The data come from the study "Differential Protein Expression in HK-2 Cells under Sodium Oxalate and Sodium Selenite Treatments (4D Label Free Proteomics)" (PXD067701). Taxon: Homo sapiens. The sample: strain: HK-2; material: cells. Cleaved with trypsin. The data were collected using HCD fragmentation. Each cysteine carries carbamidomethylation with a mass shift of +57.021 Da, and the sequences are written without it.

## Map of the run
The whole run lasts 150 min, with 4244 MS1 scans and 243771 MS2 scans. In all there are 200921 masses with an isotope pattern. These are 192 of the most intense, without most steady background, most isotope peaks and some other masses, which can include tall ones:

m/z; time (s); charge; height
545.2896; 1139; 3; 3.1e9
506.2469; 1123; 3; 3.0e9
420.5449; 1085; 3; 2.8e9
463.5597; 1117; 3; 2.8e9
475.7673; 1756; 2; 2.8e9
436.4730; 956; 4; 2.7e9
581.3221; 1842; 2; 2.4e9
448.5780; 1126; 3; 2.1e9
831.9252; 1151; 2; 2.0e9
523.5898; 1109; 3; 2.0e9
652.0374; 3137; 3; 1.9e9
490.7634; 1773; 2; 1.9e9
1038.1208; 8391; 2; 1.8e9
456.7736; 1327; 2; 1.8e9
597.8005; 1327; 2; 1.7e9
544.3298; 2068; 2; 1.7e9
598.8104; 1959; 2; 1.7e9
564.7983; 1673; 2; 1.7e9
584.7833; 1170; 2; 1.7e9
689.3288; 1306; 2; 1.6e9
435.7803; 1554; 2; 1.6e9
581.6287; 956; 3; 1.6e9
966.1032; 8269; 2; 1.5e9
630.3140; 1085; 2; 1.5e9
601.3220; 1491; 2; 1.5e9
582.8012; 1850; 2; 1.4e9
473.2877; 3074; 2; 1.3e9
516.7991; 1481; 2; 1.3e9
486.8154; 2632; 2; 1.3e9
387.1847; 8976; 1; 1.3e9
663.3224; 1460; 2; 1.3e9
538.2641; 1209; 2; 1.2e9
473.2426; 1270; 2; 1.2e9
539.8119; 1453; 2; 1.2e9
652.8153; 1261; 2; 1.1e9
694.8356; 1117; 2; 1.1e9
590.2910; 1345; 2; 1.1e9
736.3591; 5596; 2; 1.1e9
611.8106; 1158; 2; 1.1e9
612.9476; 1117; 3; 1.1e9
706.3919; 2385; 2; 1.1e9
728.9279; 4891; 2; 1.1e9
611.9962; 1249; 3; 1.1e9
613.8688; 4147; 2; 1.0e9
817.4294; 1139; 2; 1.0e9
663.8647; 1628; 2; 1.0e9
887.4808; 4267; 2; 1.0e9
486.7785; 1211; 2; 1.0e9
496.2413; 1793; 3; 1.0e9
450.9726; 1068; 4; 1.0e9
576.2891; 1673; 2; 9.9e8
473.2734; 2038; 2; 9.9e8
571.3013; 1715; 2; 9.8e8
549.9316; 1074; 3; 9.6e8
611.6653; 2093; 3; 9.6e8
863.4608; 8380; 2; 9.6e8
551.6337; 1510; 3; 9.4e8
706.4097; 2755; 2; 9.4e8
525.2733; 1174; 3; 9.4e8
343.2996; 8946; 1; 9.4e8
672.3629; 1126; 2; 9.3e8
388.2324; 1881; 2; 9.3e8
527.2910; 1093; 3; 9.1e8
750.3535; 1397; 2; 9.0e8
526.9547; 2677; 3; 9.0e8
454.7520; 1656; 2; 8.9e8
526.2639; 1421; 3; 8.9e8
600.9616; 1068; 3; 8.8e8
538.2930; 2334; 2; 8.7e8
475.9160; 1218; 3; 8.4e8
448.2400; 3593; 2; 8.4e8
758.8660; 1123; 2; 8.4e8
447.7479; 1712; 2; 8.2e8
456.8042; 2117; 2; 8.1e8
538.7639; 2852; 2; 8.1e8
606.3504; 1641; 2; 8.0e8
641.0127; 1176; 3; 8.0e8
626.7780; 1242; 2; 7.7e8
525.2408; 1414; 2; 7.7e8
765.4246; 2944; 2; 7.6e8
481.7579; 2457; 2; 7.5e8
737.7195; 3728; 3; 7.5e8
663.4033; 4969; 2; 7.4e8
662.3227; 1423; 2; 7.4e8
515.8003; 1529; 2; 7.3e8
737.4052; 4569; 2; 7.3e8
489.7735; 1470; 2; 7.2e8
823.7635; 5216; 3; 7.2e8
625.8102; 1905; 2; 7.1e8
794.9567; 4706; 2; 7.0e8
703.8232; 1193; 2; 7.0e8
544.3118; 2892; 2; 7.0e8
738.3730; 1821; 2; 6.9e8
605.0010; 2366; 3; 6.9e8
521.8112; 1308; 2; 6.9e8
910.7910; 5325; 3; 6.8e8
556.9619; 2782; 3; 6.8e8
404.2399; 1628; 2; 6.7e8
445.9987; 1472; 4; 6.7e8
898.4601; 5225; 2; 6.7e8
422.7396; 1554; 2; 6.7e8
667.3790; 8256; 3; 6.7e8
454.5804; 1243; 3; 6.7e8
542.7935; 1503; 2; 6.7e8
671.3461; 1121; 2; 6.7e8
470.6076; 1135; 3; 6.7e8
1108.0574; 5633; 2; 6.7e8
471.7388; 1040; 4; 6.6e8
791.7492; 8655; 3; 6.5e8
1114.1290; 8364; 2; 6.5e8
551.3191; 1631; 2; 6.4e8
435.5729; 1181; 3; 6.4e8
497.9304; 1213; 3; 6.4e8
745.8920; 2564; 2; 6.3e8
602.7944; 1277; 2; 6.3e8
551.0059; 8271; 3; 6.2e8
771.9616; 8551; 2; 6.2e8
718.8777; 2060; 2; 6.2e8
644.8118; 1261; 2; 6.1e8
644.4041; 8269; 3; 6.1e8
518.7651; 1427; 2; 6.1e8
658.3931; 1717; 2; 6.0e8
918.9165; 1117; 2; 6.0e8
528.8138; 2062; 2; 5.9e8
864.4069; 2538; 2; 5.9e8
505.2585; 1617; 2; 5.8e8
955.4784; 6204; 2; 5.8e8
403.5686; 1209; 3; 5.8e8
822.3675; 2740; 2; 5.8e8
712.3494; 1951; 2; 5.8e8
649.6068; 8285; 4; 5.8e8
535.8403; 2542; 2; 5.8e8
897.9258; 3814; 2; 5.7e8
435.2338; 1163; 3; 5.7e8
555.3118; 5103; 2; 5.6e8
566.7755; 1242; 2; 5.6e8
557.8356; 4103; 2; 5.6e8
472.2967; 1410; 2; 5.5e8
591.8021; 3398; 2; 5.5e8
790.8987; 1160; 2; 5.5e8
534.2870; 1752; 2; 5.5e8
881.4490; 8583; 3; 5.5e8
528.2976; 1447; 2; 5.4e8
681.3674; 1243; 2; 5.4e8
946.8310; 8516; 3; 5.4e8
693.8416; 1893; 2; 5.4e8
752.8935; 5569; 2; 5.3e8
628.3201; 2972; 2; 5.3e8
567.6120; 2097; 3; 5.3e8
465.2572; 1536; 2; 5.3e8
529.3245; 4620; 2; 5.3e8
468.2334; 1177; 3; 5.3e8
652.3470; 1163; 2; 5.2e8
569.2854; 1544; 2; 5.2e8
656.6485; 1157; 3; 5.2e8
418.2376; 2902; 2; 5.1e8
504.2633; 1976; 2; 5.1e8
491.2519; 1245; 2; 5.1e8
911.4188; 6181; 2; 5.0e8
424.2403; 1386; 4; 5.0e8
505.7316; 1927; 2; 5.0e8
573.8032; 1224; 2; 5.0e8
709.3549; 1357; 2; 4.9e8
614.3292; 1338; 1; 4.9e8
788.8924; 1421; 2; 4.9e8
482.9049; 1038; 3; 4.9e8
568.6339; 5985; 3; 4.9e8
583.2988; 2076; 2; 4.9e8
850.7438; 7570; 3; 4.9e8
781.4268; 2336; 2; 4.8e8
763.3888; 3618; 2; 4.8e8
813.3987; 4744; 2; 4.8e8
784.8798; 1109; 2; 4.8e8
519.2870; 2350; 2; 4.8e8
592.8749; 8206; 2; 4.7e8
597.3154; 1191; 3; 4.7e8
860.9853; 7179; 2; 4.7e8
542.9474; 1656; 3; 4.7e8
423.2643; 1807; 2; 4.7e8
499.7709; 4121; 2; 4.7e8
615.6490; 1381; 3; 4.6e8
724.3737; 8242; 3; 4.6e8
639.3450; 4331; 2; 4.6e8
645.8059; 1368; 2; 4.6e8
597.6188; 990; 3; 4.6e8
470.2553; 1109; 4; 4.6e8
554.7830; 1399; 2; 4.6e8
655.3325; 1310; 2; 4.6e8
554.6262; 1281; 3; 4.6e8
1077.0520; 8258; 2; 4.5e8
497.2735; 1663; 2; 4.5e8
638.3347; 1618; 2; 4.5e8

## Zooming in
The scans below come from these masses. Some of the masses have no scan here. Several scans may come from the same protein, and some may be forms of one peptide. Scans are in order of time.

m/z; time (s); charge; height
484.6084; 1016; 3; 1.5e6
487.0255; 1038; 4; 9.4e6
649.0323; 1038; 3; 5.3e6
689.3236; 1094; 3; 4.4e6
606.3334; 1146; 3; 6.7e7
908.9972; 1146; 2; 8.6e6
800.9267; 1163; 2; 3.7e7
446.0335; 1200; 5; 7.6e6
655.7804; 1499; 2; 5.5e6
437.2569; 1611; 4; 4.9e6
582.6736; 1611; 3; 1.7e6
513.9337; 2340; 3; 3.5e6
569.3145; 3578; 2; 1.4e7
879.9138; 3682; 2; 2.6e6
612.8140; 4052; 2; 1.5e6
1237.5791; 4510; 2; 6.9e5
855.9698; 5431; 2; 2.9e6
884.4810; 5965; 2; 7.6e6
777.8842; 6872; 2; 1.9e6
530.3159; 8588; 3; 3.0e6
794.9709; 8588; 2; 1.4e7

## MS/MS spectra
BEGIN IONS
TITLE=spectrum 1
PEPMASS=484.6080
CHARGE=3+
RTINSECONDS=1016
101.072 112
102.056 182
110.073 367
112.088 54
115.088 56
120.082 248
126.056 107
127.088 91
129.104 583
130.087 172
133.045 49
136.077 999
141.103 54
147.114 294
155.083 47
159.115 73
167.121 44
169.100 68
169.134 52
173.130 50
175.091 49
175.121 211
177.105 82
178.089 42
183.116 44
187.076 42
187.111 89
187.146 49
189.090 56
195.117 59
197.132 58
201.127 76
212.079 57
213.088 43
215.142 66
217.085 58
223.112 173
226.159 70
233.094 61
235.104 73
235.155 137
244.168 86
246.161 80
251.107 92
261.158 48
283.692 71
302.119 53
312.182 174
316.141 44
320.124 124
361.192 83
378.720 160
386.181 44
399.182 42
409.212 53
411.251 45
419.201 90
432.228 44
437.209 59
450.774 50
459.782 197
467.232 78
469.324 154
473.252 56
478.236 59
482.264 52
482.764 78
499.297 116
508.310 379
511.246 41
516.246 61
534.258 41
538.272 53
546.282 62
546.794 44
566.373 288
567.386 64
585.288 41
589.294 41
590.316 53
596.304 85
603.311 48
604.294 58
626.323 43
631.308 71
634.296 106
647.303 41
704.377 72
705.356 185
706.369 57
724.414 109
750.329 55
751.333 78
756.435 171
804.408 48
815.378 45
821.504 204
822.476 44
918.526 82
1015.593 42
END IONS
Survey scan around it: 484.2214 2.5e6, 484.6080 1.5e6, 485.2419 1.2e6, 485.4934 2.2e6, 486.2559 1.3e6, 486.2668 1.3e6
Top candidate: YSSVPPPSAPPPKK
Assignment confidence: very high
Alternative assignments: none found
Peak assignments:
147.114: y1 +K
469.324: y4 +PPK
566.373: y5 +P
283.692: y5++
821.504: y8 +PSA
411.251: y8++
918.526: y9 +P
459.782: y9++
1015.593: y10 +P
508.310: y10++
251.107: b2 +YS
437.209: b4 +SV
534.258: b5 +P
631.308: b6 +P
815.378: b8 +PS
129.104: y1-H2O
130.087: y1-NH3
450.774: y9-H2O++
499.297: y10-H2O++
233.094: b2-H2O
320.124: b3-H2O
419.201: b4-H2O
516.246: b5-H2O
223.112: a2
409.212: a4
136.077: imm(Y)

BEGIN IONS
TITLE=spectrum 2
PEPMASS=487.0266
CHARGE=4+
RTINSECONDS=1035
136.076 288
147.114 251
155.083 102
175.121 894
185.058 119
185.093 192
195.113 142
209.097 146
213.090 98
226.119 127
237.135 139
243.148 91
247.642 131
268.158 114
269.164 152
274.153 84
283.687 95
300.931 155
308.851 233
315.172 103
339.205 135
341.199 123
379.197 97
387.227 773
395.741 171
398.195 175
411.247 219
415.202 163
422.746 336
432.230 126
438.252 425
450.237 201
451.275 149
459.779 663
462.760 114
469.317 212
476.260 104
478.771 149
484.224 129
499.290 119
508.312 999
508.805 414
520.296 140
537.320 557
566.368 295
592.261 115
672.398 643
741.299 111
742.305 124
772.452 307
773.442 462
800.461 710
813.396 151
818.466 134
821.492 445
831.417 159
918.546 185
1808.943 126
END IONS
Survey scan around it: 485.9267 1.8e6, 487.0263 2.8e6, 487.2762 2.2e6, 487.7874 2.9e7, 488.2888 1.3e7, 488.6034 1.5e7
Compared with scan 1, this peptide measures about 493.28 Da heavier. The peaks in common include that scan's y4, y5, y5++, y8, y8++, y9, y9++ and y10++.
Top candidate: NKPGPYSSVPPPSAPPPKK
Assignment confidence: high
Alternative assignments: none found
Peak assignments:
147.114: y1 +K
469.317: y4 +PPK
566.368: y5 +P
283.687: y5++
821.492: y8 +PSA
411.247: y8++
918.546: y9 +P
459.779: y9++
508.312: y10++ +P
339.205: y10+++
243.148: b2 +NK
247.642: b5++ +PGP
831.417: b8 +YSS
499.290: y10-H2O++
226.119: b2-NH3
476.260: b5-H2O
813.396: b8-H2O
415.202: int. PGPY
450.237: int. PPPSA
136.076: imm(Y)

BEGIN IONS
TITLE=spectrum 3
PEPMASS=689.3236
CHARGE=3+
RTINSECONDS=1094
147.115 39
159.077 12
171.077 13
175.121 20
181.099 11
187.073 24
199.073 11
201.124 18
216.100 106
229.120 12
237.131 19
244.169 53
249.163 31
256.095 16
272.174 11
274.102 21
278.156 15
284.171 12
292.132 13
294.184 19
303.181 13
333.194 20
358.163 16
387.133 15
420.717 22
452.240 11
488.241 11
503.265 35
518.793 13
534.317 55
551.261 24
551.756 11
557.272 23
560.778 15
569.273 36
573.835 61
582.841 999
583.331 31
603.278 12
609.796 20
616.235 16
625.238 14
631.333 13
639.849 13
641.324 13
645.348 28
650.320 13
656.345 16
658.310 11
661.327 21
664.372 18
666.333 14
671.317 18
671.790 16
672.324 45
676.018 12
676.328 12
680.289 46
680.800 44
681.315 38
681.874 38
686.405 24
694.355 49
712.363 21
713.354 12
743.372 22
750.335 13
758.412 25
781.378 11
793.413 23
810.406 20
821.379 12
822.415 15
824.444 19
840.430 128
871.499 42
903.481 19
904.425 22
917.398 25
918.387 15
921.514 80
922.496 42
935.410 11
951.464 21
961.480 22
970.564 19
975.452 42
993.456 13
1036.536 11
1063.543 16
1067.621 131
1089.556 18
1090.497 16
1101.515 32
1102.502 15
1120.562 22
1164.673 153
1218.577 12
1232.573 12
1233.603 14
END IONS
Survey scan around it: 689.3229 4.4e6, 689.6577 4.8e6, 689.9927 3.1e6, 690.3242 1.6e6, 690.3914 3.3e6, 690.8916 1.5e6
Top candidate: AGSSGNSCITYQPSVSGEHK
Assignment confidence: high
Alternative assignments: none found
Peak assignments:
147.115: y1 +K
284.171: y2 +H
557.272: y5 +SGE
656.345: y6 +V
743.372: y7 +S
840.430: y8 +P
420.717: y8++
1232.573: y11 +TYQ
216.100: b3 +AGS
935.410: b10
822.415: y8-H2O
951.464: y9-NH3
917.398: y17-NH3++
918.387: b10-NH3

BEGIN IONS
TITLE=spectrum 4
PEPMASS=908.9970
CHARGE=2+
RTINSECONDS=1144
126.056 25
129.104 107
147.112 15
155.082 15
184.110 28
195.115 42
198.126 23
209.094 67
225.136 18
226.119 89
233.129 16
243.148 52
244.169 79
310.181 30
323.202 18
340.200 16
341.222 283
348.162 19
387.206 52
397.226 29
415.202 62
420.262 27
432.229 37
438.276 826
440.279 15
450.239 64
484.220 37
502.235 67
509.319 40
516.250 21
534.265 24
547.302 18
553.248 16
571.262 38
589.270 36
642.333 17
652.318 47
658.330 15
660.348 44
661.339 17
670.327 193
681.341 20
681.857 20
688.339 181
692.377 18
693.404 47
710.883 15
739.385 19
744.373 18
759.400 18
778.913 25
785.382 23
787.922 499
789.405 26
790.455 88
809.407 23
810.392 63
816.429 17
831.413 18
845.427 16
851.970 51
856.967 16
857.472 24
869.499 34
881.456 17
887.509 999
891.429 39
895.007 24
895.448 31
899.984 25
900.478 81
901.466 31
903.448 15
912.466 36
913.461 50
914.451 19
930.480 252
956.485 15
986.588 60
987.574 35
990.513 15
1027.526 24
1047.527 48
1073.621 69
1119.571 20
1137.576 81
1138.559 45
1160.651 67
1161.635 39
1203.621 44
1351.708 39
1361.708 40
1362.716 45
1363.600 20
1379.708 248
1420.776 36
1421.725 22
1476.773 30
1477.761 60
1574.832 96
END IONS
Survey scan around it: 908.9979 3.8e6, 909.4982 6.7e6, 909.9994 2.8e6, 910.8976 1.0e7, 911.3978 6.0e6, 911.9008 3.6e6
Relative to scan 2, this peptide measures about 128.10 Da lighter. The peaks in common include scan 2's b2, b8 and y1. Moved by the same mass: that scan's y4 to 341.222 (y3 here), y5 to 438.276 (y4 here), y8 to 693.404 (y7 here), y9 to 790.455 (y8 here).
Top candidate: NKPGPYSSVPPPSAPPPK
Assignment confidence: very high
Alternative assignments: none found
Peak assignments:
147.112: y1 +K
244.169: y2 +P
341.222: y3 +P
438.276: y4 +P
509.319: y5 +A
693.404: y7 +PS
790.455: y8 +P
887.509: y9 +P
986.588: y10 +V
1073.621: y11 +S
1160.651: y12 +S
1420.776: y14 +PY
710.883: y14++
1477.761: y15 +G
739.385: y15++
1574.832: y16 +P
787.922: y16++
851.970: y17++ +K
243.148: b2 +NK
340.200: b3 +P
397.226: b4 +G
744.373: b7 +PYS
831.413: b8 +S
930.480: b9 +V
1027.526: b10 +P
1379.708: b14
1476.773: b15 +P
129.104: y1-H2O
420.262: y4-H2O
869.499: y9-H2O
778.913: y16-H2O++
225.136: b2-H2O
226.119: b2-NH3
912.466: b9-H2O
913.461: b9-NH3
1203.621: b12-H2O
1361.708: b14-H2O
681.341: b14-H2O++
681.857: b14-NH3++
1351.708: a14
899.984: parent-H2O++
900.478: parent-NH3++
155.082: int. PG
195.115: int. PP
348.162: int. PYS
415.202: int. PGPY
450.239: int. PPPSA
502.235: int. PGPYS
534.265: int. PYSSV
589.270: int. PGPYSS
1362.716: b14-H2O iso1

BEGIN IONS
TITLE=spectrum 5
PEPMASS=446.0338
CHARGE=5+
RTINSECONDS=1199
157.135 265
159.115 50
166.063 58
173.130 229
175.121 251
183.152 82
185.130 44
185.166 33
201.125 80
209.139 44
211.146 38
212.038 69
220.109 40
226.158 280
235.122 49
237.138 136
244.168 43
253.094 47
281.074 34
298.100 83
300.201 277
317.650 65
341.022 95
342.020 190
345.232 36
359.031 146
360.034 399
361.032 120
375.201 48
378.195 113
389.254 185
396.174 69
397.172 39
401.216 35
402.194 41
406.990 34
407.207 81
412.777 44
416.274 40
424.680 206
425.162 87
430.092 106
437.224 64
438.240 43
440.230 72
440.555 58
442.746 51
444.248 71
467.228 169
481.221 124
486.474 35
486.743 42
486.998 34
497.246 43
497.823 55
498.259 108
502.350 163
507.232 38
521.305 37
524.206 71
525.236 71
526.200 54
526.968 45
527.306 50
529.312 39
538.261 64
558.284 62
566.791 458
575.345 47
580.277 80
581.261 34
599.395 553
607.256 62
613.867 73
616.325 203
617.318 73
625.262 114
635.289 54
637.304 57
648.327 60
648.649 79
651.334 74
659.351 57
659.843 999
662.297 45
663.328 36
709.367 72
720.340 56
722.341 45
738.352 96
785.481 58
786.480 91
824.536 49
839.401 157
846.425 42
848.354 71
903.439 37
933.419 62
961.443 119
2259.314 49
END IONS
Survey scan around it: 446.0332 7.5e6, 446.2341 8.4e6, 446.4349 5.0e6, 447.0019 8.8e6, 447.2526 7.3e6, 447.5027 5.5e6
Top candidate: ALVHDGDTVSVHRPGFYAER
Assignment confidence: very high
Alternative assignments: none found
Peak assignments:
175.121: y1 +R
375.201: y3 +AE
538.261: y4 +Y
839.401: y7 +PGF
498.259: y8++ +R
566.791: y9++ +H
378.195: y9+++
616.325: y10++ +V
659.843: y11++ +S
440.230: y11+++
709.367: y12++ +V
903.439: y16++
185.130: b2 +AL
558.284: y9-NH3++
651.334: y11-NH3++
157.135: a2

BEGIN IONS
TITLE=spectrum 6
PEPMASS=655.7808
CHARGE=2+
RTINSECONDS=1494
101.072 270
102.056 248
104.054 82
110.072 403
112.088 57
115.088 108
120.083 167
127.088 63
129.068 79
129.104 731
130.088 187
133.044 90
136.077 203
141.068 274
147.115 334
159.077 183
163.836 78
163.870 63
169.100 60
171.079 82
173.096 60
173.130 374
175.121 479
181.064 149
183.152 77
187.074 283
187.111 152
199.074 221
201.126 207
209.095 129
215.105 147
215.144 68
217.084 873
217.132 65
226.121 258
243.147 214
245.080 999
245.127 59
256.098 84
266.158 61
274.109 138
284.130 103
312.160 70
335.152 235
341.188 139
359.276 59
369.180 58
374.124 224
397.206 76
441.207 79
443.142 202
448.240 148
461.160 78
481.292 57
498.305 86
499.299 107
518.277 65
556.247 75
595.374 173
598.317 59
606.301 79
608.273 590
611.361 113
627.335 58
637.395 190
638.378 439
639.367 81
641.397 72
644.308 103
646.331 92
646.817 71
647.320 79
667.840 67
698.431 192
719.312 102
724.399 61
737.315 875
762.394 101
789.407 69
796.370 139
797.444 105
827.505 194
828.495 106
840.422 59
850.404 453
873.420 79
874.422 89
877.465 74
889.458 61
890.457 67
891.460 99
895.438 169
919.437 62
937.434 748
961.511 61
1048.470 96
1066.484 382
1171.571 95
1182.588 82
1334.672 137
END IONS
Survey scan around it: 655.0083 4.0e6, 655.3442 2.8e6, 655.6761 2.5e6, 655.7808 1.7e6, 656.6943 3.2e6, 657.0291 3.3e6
Top candidate: DEESLECLCR
Assignment confidence: very high
Alternative assignments: none found
Peak assignments:
175.121: y1 +R
335.152: y2 +C
448.240: y3 +L
608.273: y4 +C
737.315: y5 +E
850.404: y6 +L
937.434: y7 +S
1066.484: y8 +E
245.080: b2 +DE
374.124: b3 +E
461.160: b4 +S
719.312: y5-H2O
1048.470: y8-H2O
443.142: b4-H2O
217.084: a2
102.056: imm(E)
112.088: imm(R-NH3)
133.044: imm(C(cam))

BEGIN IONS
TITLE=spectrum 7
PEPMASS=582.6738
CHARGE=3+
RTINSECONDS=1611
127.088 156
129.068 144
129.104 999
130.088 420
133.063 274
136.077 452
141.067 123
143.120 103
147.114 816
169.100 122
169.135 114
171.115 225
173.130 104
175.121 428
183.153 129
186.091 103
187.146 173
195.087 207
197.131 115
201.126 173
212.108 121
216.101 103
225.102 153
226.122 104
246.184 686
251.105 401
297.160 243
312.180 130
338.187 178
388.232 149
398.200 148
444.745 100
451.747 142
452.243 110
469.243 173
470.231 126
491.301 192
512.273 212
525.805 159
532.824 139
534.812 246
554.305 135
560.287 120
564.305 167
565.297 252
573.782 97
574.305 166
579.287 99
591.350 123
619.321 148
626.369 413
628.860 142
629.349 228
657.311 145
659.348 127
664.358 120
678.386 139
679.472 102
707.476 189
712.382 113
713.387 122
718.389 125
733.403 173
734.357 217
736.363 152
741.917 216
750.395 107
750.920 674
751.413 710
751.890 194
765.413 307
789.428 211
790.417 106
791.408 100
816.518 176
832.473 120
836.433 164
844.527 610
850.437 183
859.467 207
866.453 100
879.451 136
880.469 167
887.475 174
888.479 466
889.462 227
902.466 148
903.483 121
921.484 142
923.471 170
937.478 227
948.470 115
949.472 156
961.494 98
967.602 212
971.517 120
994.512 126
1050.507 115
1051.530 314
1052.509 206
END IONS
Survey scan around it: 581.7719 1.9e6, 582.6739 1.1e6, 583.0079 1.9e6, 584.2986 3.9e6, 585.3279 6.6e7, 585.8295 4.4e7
Top candidate: LGLRPGIHHSLFGDVK
Assignment confidence: high
Alternative assignments: none found
Peak assignments:
147.114: y1 +K
246.184: y2 +V
565.297: y5 +FGD
678.386: y6 +L
765.413: y7 +S
902.466: y8 +H
451.747: y8++
171.115: b2 +LG
707.476: b7
844.527: b8 +H
491.301: b9++ +H
534.812: b10++ +S
591.350: b11++ +L
750.920: b14++ +FGD
129.104: y1-H2O
130.088: y1-NH3
525.805: b10-H2O++
741.917: b14-H2O++
143.120: a2
679.472: a7
338.187: int. HSL

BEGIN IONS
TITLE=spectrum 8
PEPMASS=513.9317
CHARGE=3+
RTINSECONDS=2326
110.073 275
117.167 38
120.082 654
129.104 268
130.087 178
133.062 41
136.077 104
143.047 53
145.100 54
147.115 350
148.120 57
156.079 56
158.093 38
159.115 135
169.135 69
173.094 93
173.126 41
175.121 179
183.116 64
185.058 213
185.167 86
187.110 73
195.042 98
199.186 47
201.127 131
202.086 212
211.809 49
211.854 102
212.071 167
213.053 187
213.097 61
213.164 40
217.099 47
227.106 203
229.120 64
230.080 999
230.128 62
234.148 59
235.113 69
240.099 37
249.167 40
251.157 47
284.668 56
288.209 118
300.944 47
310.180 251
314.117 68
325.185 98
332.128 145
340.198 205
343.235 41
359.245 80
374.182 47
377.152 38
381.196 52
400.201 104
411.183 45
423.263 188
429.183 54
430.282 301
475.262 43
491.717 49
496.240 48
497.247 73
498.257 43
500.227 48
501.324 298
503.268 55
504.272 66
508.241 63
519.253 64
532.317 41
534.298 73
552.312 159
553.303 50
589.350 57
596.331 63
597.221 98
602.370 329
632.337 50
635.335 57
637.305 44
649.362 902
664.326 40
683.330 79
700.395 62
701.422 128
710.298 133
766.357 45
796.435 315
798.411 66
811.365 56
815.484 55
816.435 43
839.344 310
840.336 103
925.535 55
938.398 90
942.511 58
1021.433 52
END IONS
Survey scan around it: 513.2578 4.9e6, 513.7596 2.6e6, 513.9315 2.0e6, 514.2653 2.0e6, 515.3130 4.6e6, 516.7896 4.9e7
Top candidate: DSHPCLEVTAAALR
Assignment confidence: very high
Alternative assignments: none found
Peak assignments:
175.121: y1 +R
288.209: y2 +L
359.245: y3 +A
430.282: y4 +A
501.324: y5 +A
251.157: y5++
602.370: y6 +T
701.422: y7 +V
552.312: y10++ +CLE
597.221: b5
710.298: b6 +L
839.344: b7 +E
938.398: b8 +V
683.330: b13++
158.093: y1-NH3
925.535: y9-H2O
185.058: b2-H2O
1021.433: b9-H2O
508.241: parent-NH3+++
110.073: imm(H)

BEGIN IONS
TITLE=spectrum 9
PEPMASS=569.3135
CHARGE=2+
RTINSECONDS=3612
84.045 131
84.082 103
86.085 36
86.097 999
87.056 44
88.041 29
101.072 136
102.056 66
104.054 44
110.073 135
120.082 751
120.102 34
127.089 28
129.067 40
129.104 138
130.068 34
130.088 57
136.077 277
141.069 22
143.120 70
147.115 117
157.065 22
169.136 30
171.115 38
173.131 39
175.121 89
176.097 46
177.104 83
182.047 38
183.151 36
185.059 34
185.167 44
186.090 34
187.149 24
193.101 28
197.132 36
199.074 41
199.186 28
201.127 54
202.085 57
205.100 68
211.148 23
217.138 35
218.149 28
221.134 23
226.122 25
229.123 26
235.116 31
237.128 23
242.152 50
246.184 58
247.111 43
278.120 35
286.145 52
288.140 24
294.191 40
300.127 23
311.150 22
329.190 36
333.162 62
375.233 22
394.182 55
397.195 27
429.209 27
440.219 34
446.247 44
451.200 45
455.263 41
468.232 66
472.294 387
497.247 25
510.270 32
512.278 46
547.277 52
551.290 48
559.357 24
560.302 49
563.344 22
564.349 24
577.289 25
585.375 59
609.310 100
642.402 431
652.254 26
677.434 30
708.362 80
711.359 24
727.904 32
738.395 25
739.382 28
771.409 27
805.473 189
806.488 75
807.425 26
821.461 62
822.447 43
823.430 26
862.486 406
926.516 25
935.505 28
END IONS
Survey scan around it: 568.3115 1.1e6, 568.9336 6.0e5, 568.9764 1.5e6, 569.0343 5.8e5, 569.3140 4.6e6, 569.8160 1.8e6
Top candidate: AGFGYGLPISR
Assignment confidence: very high
Alternative assignments: none found
Peak assignments:
175.121: y1 +R
375.233: y3 +IS
472.294: y4 +P
585.375: y5 +L
642.402: y6 +G
805.473: y7 +Y
862.486: y8 +G
129.067: b2 +AG
333.162: b4 +FG
455.263: y4-NH3
101.072: a2
560.302: parent-H2O++
143.120: int. GL-CO
171.115: int. GL
173.131: int. IS-CO
177.104: int. GF-CO
183.151: int. LP-CO
201.127: int. IS
205.100: int. GF
211.148: int. LP
86.097: imm(L/I)
120.082: imm(F)
136.077: imm(Y)

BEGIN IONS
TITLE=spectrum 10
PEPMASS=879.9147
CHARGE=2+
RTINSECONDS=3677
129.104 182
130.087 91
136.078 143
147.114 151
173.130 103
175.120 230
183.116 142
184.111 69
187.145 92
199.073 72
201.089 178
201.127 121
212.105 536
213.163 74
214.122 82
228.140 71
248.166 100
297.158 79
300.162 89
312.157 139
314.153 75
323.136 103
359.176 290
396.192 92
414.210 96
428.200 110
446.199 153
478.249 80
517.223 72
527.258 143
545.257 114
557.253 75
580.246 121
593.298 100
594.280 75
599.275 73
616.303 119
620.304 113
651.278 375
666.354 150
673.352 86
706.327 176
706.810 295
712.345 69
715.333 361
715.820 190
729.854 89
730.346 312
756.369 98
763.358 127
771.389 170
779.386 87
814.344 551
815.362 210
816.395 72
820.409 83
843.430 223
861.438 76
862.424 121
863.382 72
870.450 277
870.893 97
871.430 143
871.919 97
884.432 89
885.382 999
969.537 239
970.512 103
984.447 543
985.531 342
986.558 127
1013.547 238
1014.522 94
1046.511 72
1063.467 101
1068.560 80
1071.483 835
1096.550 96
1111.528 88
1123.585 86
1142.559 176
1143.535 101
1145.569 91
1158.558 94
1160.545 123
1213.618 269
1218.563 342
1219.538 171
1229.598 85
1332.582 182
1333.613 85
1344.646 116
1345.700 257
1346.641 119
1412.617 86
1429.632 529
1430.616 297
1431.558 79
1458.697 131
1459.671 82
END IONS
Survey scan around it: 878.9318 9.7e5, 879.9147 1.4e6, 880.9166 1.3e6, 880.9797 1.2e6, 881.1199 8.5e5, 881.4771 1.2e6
Top candidate: ISEPNFSVAYANMCR
Assignment confidence: very high
Alternative assignments: none found
Peak assignments:
175.120: y1 +R
580.246: y4 +NMC
651.278: y5 +A
814.344: y6 +Y
885.382: y7 +A
984.447: y8 +V
1071.483: y9 +S
1218.563: y10 +F
1332.582: y11 +N
1429.632: y12 +P
715.333: y12++
201.127: b2 +IS
1412.617: y12-NH3
706.327: y12-H2O++
706.810: y12-NH3++
183.116: b2-H2O
312.157: b3-H2O
173.130: a2
870.893: parent-H2O++
359.176: int. PNF
136.078: imm(Y)

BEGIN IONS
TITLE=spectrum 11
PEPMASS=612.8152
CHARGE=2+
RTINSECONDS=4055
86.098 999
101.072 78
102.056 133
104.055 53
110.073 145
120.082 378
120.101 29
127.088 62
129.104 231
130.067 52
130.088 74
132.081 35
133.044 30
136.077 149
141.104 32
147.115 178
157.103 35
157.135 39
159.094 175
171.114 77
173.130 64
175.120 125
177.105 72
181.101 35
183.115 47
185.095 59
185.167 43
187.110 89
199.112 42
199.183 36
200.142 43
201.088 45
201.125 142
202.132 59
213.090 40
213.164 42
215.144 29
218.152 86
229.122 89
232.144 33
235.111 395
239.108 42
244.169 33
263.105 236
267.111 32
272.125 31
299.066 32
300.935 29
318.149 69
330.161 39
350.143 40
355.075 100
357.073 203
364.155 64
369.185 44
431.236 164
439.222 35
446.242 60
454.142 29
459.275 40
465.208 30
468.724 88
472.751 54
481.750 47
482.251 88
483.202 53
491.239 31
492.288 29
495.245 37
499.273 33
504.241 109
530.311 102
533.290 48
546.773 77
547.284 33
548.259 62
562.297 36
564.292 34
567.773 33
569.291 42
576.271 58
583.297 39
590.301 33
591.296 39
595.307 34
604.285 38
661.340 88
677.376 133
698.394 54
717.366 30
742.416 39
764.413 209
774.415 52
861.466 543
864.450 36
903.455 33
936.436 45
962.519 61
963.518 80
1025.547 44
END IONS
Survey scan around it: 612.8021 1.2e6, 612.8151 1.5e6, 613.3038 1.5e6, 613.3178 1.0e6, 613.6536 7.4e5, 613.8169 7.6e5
Top candidate: DFTPSFANLGR
Assignment confidence: very high
Alternative assignments: none found
Peak assignments:
175.120: y1 +R
232.144: y2 +G
459.275: y4 +NL
530.311: y5 +A
677.376: y6 +F
764.413: y7 +S
861.466: y8 +P
431.236: y8++
962.519: y9 +T
263.105: b2 +DF
364.155: b3 +T
472.751: y9-H2O++
546.773: y10-NH3++
235.111: a2
171.114: int. LG
185.095: int. PS
199.112: int. TP
446.242: int. FANL
86.098: imm(L/I)
120.082: imm(F)

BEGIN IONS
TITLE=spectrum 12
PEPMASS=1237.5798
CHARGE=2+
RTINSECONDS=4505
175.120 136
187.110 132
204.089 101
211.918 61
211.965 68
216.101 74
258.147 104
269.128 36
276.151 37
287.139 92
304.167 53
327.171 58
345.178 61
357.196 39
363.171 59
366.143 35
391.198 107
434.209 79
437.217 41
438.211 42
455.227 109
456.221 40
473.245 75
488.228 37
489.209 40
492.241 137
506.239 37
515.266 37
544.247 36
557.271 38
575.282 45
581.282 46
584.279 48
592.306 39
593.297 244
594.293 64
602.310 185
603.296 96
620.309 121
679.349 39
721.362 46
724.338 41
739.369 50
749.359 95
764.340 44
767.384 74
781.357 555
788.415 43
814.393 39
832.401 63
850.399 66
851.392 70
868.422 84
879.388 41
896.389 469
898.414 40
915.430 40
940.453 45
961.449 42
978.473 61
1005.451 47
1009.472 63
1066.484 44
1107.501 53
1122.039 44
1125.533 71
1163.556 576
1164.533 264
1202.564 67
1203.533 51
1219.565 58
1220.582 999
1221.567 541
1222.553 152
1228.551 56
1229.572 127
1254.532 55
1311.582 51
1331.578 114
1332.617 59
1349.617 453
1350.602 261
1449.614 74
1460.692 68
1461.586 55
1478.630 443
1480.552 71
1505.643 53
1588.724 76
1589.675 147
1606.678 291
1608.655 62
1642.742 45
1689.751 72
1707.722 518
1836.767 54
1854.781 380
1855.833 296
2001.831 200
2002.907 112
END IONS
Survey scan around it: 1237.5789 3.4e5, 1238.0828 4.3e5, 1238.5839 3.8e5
Top candidate: SVASQFFTQEEGPGIDGMTTSER
Assignment confidence: very high
Alternative assignments: none found
Peak assignments:
175.120: y1 +R
304.167: y2 +E
391.198: y3 +S
492.241: y4 +T
593.297: y5 +T
724.338: y6 +M
781.357: y7 +G
896.389: y8 +D
1009.472: y9 +I
1066.484: y10 +G
1163.556: y11 +P
1220.582: y12 +G
1349.617: y13 +E
1478.630: y14 +E
1606.678: y15 +Q
1707.722: y16 +T
1854.781: y17 +F
187.110: b2 +SV
258.147: b3 +A
345.178: b4 +S
473.245: b5 +Q
620.309: b6 +F
767.384: b7 +F
868.422: b8 +T
1125.533: b10 +QE
1311.582: b12 +EG
287.139: y2-NH3
575.282: y5-H2O
764.340: y7-NH3
1202.564: y12-H2O
1203.533: y12-NH3
1331.578: y13-H2O
1588.724: y15-H2O
1589.675: y15-NH3
1689.751: y16-H2O
327.171: b4-H2O
455.227: b5-H2O
456.221: b5-NH3
602.310: b6-H2O
749.359: b7-H2O
850.399: b8-H2O
851.392: b8-NH3
978.473: b9-H2O
1107.501: b10-H2O
1228.551: parent-H2O++
216.101: int. SQ
363.171: int. SQF
434.209: int. ASQF

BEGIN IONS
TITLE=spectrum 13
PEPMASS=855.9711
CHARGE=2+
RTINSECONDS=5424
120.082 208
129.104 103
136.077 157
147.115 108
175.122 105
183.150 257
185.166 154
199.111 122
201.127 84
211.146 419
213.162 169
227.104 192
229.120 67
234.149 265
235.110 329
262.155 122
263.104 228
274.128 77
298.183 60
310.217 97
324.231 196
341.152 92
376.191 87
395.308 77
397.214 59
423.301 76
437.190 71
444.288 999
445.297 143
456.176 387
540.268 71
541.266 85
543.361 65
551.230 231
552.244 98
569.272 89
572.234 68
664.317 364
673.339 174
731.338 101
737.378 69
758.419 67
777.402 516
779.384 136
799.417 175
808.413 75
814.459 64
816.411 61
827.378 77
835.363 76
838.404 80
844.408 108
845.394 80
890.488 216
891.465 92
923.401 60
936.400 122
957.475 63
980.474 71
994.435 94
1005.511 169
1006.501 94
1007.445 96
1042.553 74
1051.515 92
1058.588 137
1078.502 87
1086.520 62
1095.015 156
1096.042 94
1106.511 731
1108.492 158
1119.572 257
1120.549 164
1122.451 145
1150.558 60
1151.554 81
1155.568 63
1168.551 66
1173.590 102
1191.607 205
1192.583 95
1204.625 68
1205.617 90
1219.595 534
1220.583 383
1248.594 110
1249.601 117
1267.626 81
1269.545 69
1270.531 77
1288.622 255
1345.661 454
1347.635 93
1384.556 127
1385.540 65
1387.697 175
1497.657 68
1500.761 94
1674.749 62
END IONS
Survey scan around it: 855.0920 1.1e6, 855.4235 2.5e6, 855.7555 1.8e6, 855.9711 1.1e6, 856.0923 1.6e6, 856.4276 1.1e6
Top candidate: LPLVDDGGWNTVPISK
Assignment confidence: very high
Alternative assignments: none found
Peak assignments:
147.115: y1 +K
234.149: y2 +S
444.288: y4 +PI
543.361: y5 +V
1058.588: y10
1173.590: y11 +D
1288.622: y12 +D
1387.697: y13 +V
1500.761: y14 +L
799.417: y15++ +P
211.146: b2 +LP
324.231: b3 +L
423.301: b4 +V
1168.551: b11
1267.626: b12 +V
129.104: y1-H2O
1155.568: y11-H2O
1150.558: b11-H2O
1151.554: b11-NH3
1249.601: b12-H2O
1347.635: b13-NH3
183.150: a2
395.308: a4
310.217: int. PLV
540.268: int. PLVDD

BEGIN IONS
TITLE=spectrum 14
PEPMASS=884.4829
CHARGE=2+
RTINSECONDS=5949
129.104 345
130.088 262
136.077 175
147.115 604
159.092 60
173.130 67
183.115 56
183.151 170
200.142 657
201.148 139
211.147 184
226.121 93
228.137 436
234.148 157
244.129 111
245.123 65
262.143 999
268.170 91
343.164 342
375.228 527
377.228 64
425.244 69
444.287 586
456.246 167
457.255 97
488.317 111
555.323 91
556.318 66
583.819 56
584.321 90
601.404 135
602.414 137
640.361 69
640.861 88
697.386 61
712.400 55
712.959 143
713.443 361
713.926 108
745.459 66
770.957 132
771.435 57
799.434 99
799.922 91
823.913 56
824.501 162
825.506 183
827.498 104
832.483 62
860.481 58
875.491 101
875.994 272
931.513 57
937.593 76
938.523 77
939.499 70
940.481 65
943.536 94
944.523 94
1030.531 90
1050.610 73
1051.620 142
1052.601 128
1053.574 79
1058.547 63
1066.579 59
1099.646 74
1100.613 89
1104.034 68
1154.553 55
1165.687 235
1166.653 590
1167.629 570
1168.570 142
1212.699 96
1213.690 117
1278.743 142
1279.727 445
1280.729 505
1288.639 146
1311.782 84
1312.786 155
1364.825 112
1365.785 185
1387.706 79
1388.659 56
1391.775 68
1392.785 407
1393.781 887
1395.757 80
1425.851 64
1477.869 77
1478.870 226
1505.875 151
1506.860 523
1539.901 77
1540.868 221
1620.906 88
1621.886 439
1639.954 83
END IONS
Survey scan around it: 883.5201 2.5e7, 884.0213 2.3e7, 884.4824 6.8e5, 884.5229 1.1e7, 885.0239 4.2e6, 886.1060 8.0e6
Compared with scan 13, this peptide measures about 57.02 Da heavier. Shared peaks include scan 13's y1, y2, y4, y12, y13 and y15++. Shifted by that mass: scan 13's b2 to 268.170 (b3 here).
Top candidate: GLPLVDDGGWNTVPISK
Assignment confidence: high
Alternative assignments: none found
Peak assignments:
147.115: y1 +K
234.148: y2 +S
444.287: y4 +PI
944.523: y8
1288.639: y12
1387.706: y13 +V
799.434: y15++ +PL
268.170: b3 +GLP
129.104: y1-H2O
130.088: y1-NH3
159.092: imm(W)

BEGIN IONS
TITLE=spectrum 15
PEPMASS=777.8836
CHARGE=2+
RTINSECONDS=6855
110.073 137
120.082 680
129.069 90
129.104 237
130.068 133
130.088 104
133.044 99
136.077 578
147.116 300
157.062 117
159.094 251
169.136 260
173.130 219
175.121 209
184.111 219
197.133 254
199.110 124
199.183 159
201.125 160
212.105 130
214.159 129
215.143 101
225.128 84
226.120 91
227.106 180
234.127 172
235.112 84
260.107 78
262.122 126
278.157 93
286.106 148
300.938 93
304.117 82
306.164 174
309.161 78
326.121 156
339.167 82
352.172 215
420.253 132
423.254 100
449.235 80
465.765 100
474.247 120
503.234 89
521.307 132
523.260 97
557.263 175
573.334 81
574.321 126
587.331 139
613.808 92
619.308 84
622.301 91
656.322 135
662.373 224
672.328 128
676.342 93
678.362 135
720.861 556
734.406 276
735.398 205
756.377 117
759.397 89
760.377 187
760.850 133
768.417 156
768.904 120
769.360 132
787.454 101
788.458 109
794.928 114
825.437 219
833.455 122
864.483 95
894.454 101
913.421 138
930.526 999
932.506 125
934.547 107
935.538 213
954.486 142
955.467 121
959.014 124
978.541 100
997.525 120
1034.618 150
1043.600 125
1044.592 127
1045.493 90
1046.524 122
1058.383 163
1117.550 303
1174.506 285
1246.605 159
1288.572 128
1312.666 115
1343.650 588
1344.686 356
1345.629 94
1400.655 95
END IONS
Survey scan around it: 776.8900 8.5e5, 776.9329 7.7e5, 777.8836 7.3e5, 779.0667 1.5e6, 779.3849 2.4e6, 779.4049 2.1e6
Top candidate: NPPEYEFFWGLR
Assignment confidence: very high
Alternative assignments: none found
Peak assignments:
175.121: y1 +R
678.362: y5
825.437: y6 +F
954.486: y7 +E
1117.550: y8 +Y
1246.605: y9 +E
1343.650: y10 +P
672.328: y10++
720.861: y11++ +P
212.105: b2 +NP
309.161: b3 +P
184.111: a2
769.360: parent-NH3++
120.082: imm(F)
136.077: imm(Y)
159.094: imm(W)

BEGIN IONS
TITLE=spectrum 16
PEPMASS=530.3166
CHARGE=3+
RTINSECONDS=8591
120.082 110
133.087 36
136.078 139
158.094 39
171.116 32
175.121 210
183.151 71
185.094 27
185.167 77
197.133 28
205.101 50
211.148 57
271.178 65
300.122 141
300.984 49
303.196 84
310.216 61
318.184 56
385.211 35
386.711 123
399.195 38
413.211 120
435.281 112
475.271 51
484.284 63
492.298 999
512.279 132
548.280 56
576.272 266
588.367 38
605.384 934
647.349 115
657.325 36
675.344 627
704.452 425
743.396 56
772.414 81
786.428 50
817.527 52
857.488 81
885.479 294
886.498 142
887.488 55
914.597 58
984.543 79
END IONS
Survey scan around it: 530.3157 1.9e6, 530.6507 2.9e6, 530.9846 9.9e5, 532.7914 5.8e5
Top candidate: VPSDLYPLVLGFLR
Assignment confidence: very high
Alternative assignments: none found
Peak assignments:
175.121: y1 +R
435.281: y3 +FL
492.298: y4 +G
605.384: y5 +L
303.196: y5++
704.452: y6 +V
817.527: y7 +L
914.597: y8 +P
197.133: b2 +VP
399.195: b4 +SD
512.279: b5 +L
675.344: b6 +Y
885.479: b8 +PL
984.543: b9 +V
158.094: y1-NH3
271.178: y2-NH3
475.271: y4-NH3
588.367: y5-NH3
657.325: b6-H2O
484.284: a5
647.349: a6
857.488: a8
171.116: int. LG
183.151: int. PL-CO
185.094: int. PS
205.101: int. GF
211.148: int. PL
300.122: int. PSD
310.216: int. PLV
318.184: int. LGF
413.211: int. PSDL
576.272: int. PSDLY
120.082: imm(F)
136.078: imm(Y)

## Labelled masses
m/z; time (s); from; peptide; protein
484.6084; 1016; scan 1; YSSVPPPSAPPPKK; NOLC1
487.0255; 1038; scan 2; NKPGPYSSVPPPSAPPPKK; NOLC1
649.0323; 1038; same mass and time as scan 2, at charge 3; NKPGPYSSVPPPSAPPPKK; NOLC1
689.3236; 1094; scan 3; AGSSGNSCITYQPSVSGEHK; PIP5K1A
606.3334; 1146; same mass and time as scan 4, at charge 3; NKPGPYSSVPPPSAPPPK; NOLC1
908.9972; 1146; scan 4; NKPGPYSSVPPPSAPPPK; NOLC1
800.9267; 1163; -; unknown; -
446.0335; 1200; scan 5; ALVHDGDTVSVHRPGFYAER; PIP5K1A
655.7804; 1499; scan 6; DEESLECLCR; EIF4G1 (or a close relative)
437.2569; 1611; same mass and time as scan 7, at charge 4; LGLRPGIHHSLFGDVK; MAGED2
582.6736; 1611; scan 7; LGLRPGIHHSLFGDVK; MAGED2
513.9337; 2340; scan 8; DSHPCLEVTAAALR; RNPEP
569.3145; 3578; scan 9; AGFGYGLPISR; PDK3 (or a close relative)
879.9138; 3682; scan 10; ISEPNFSVAYANMCR; EIF4G1
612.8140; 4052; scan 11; DFTPSFANLGR; EIF4G1
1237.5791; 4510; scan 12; SVASQFFTQEEGPGIDGMTTSER; SYMPK
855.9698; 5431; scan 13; LPLVDDGGWNTVPISK; EIF4G1
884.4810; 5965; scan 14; GLPLVDDGGWNTVPISK; EIF4G1
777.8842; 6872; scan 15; NPPEYEFFWGLR; MAGED2
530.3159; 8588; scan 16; VPSDLYPLVLGFLR; NOLC1
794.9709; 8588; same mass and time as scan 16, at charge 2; VPSDLYPLVLGFLR; NOLC1

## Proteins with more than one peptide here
- Scans 1, 2, 4 and 16: 4 peptides of Nucleolar and coiled-body phosphoprotein 1 (NOLC1, Q14978). These scans cover residues 10-23 and 284-302 of its 699 residues.
- Scans 3 and 5: 2 peptides of Phosphatidylinositol 4-phosphate 5-kinase type-1 alpha (PIP5K1A, Q99755). These scans cover residues 421-440 and 473-492 of its 562 residues.
- Scans 6, 10, 11, 13 and 14: 5 peptides of Eukaryotic translation initiation factor 4 gamma 1 (EIF4G1, Q04637). These scans cover residues 665-675, 806-820, 928-937 and 1043-1059 of its 1599 residues. 1 of the peptides could also come from a close relative.
- Scans 7 and 15: 2 peptides of Melanoma-associated antigen D2 (MAGED2, Q9UNF1). These scans cover residues 398-413 and 435-446 of its 606 residues.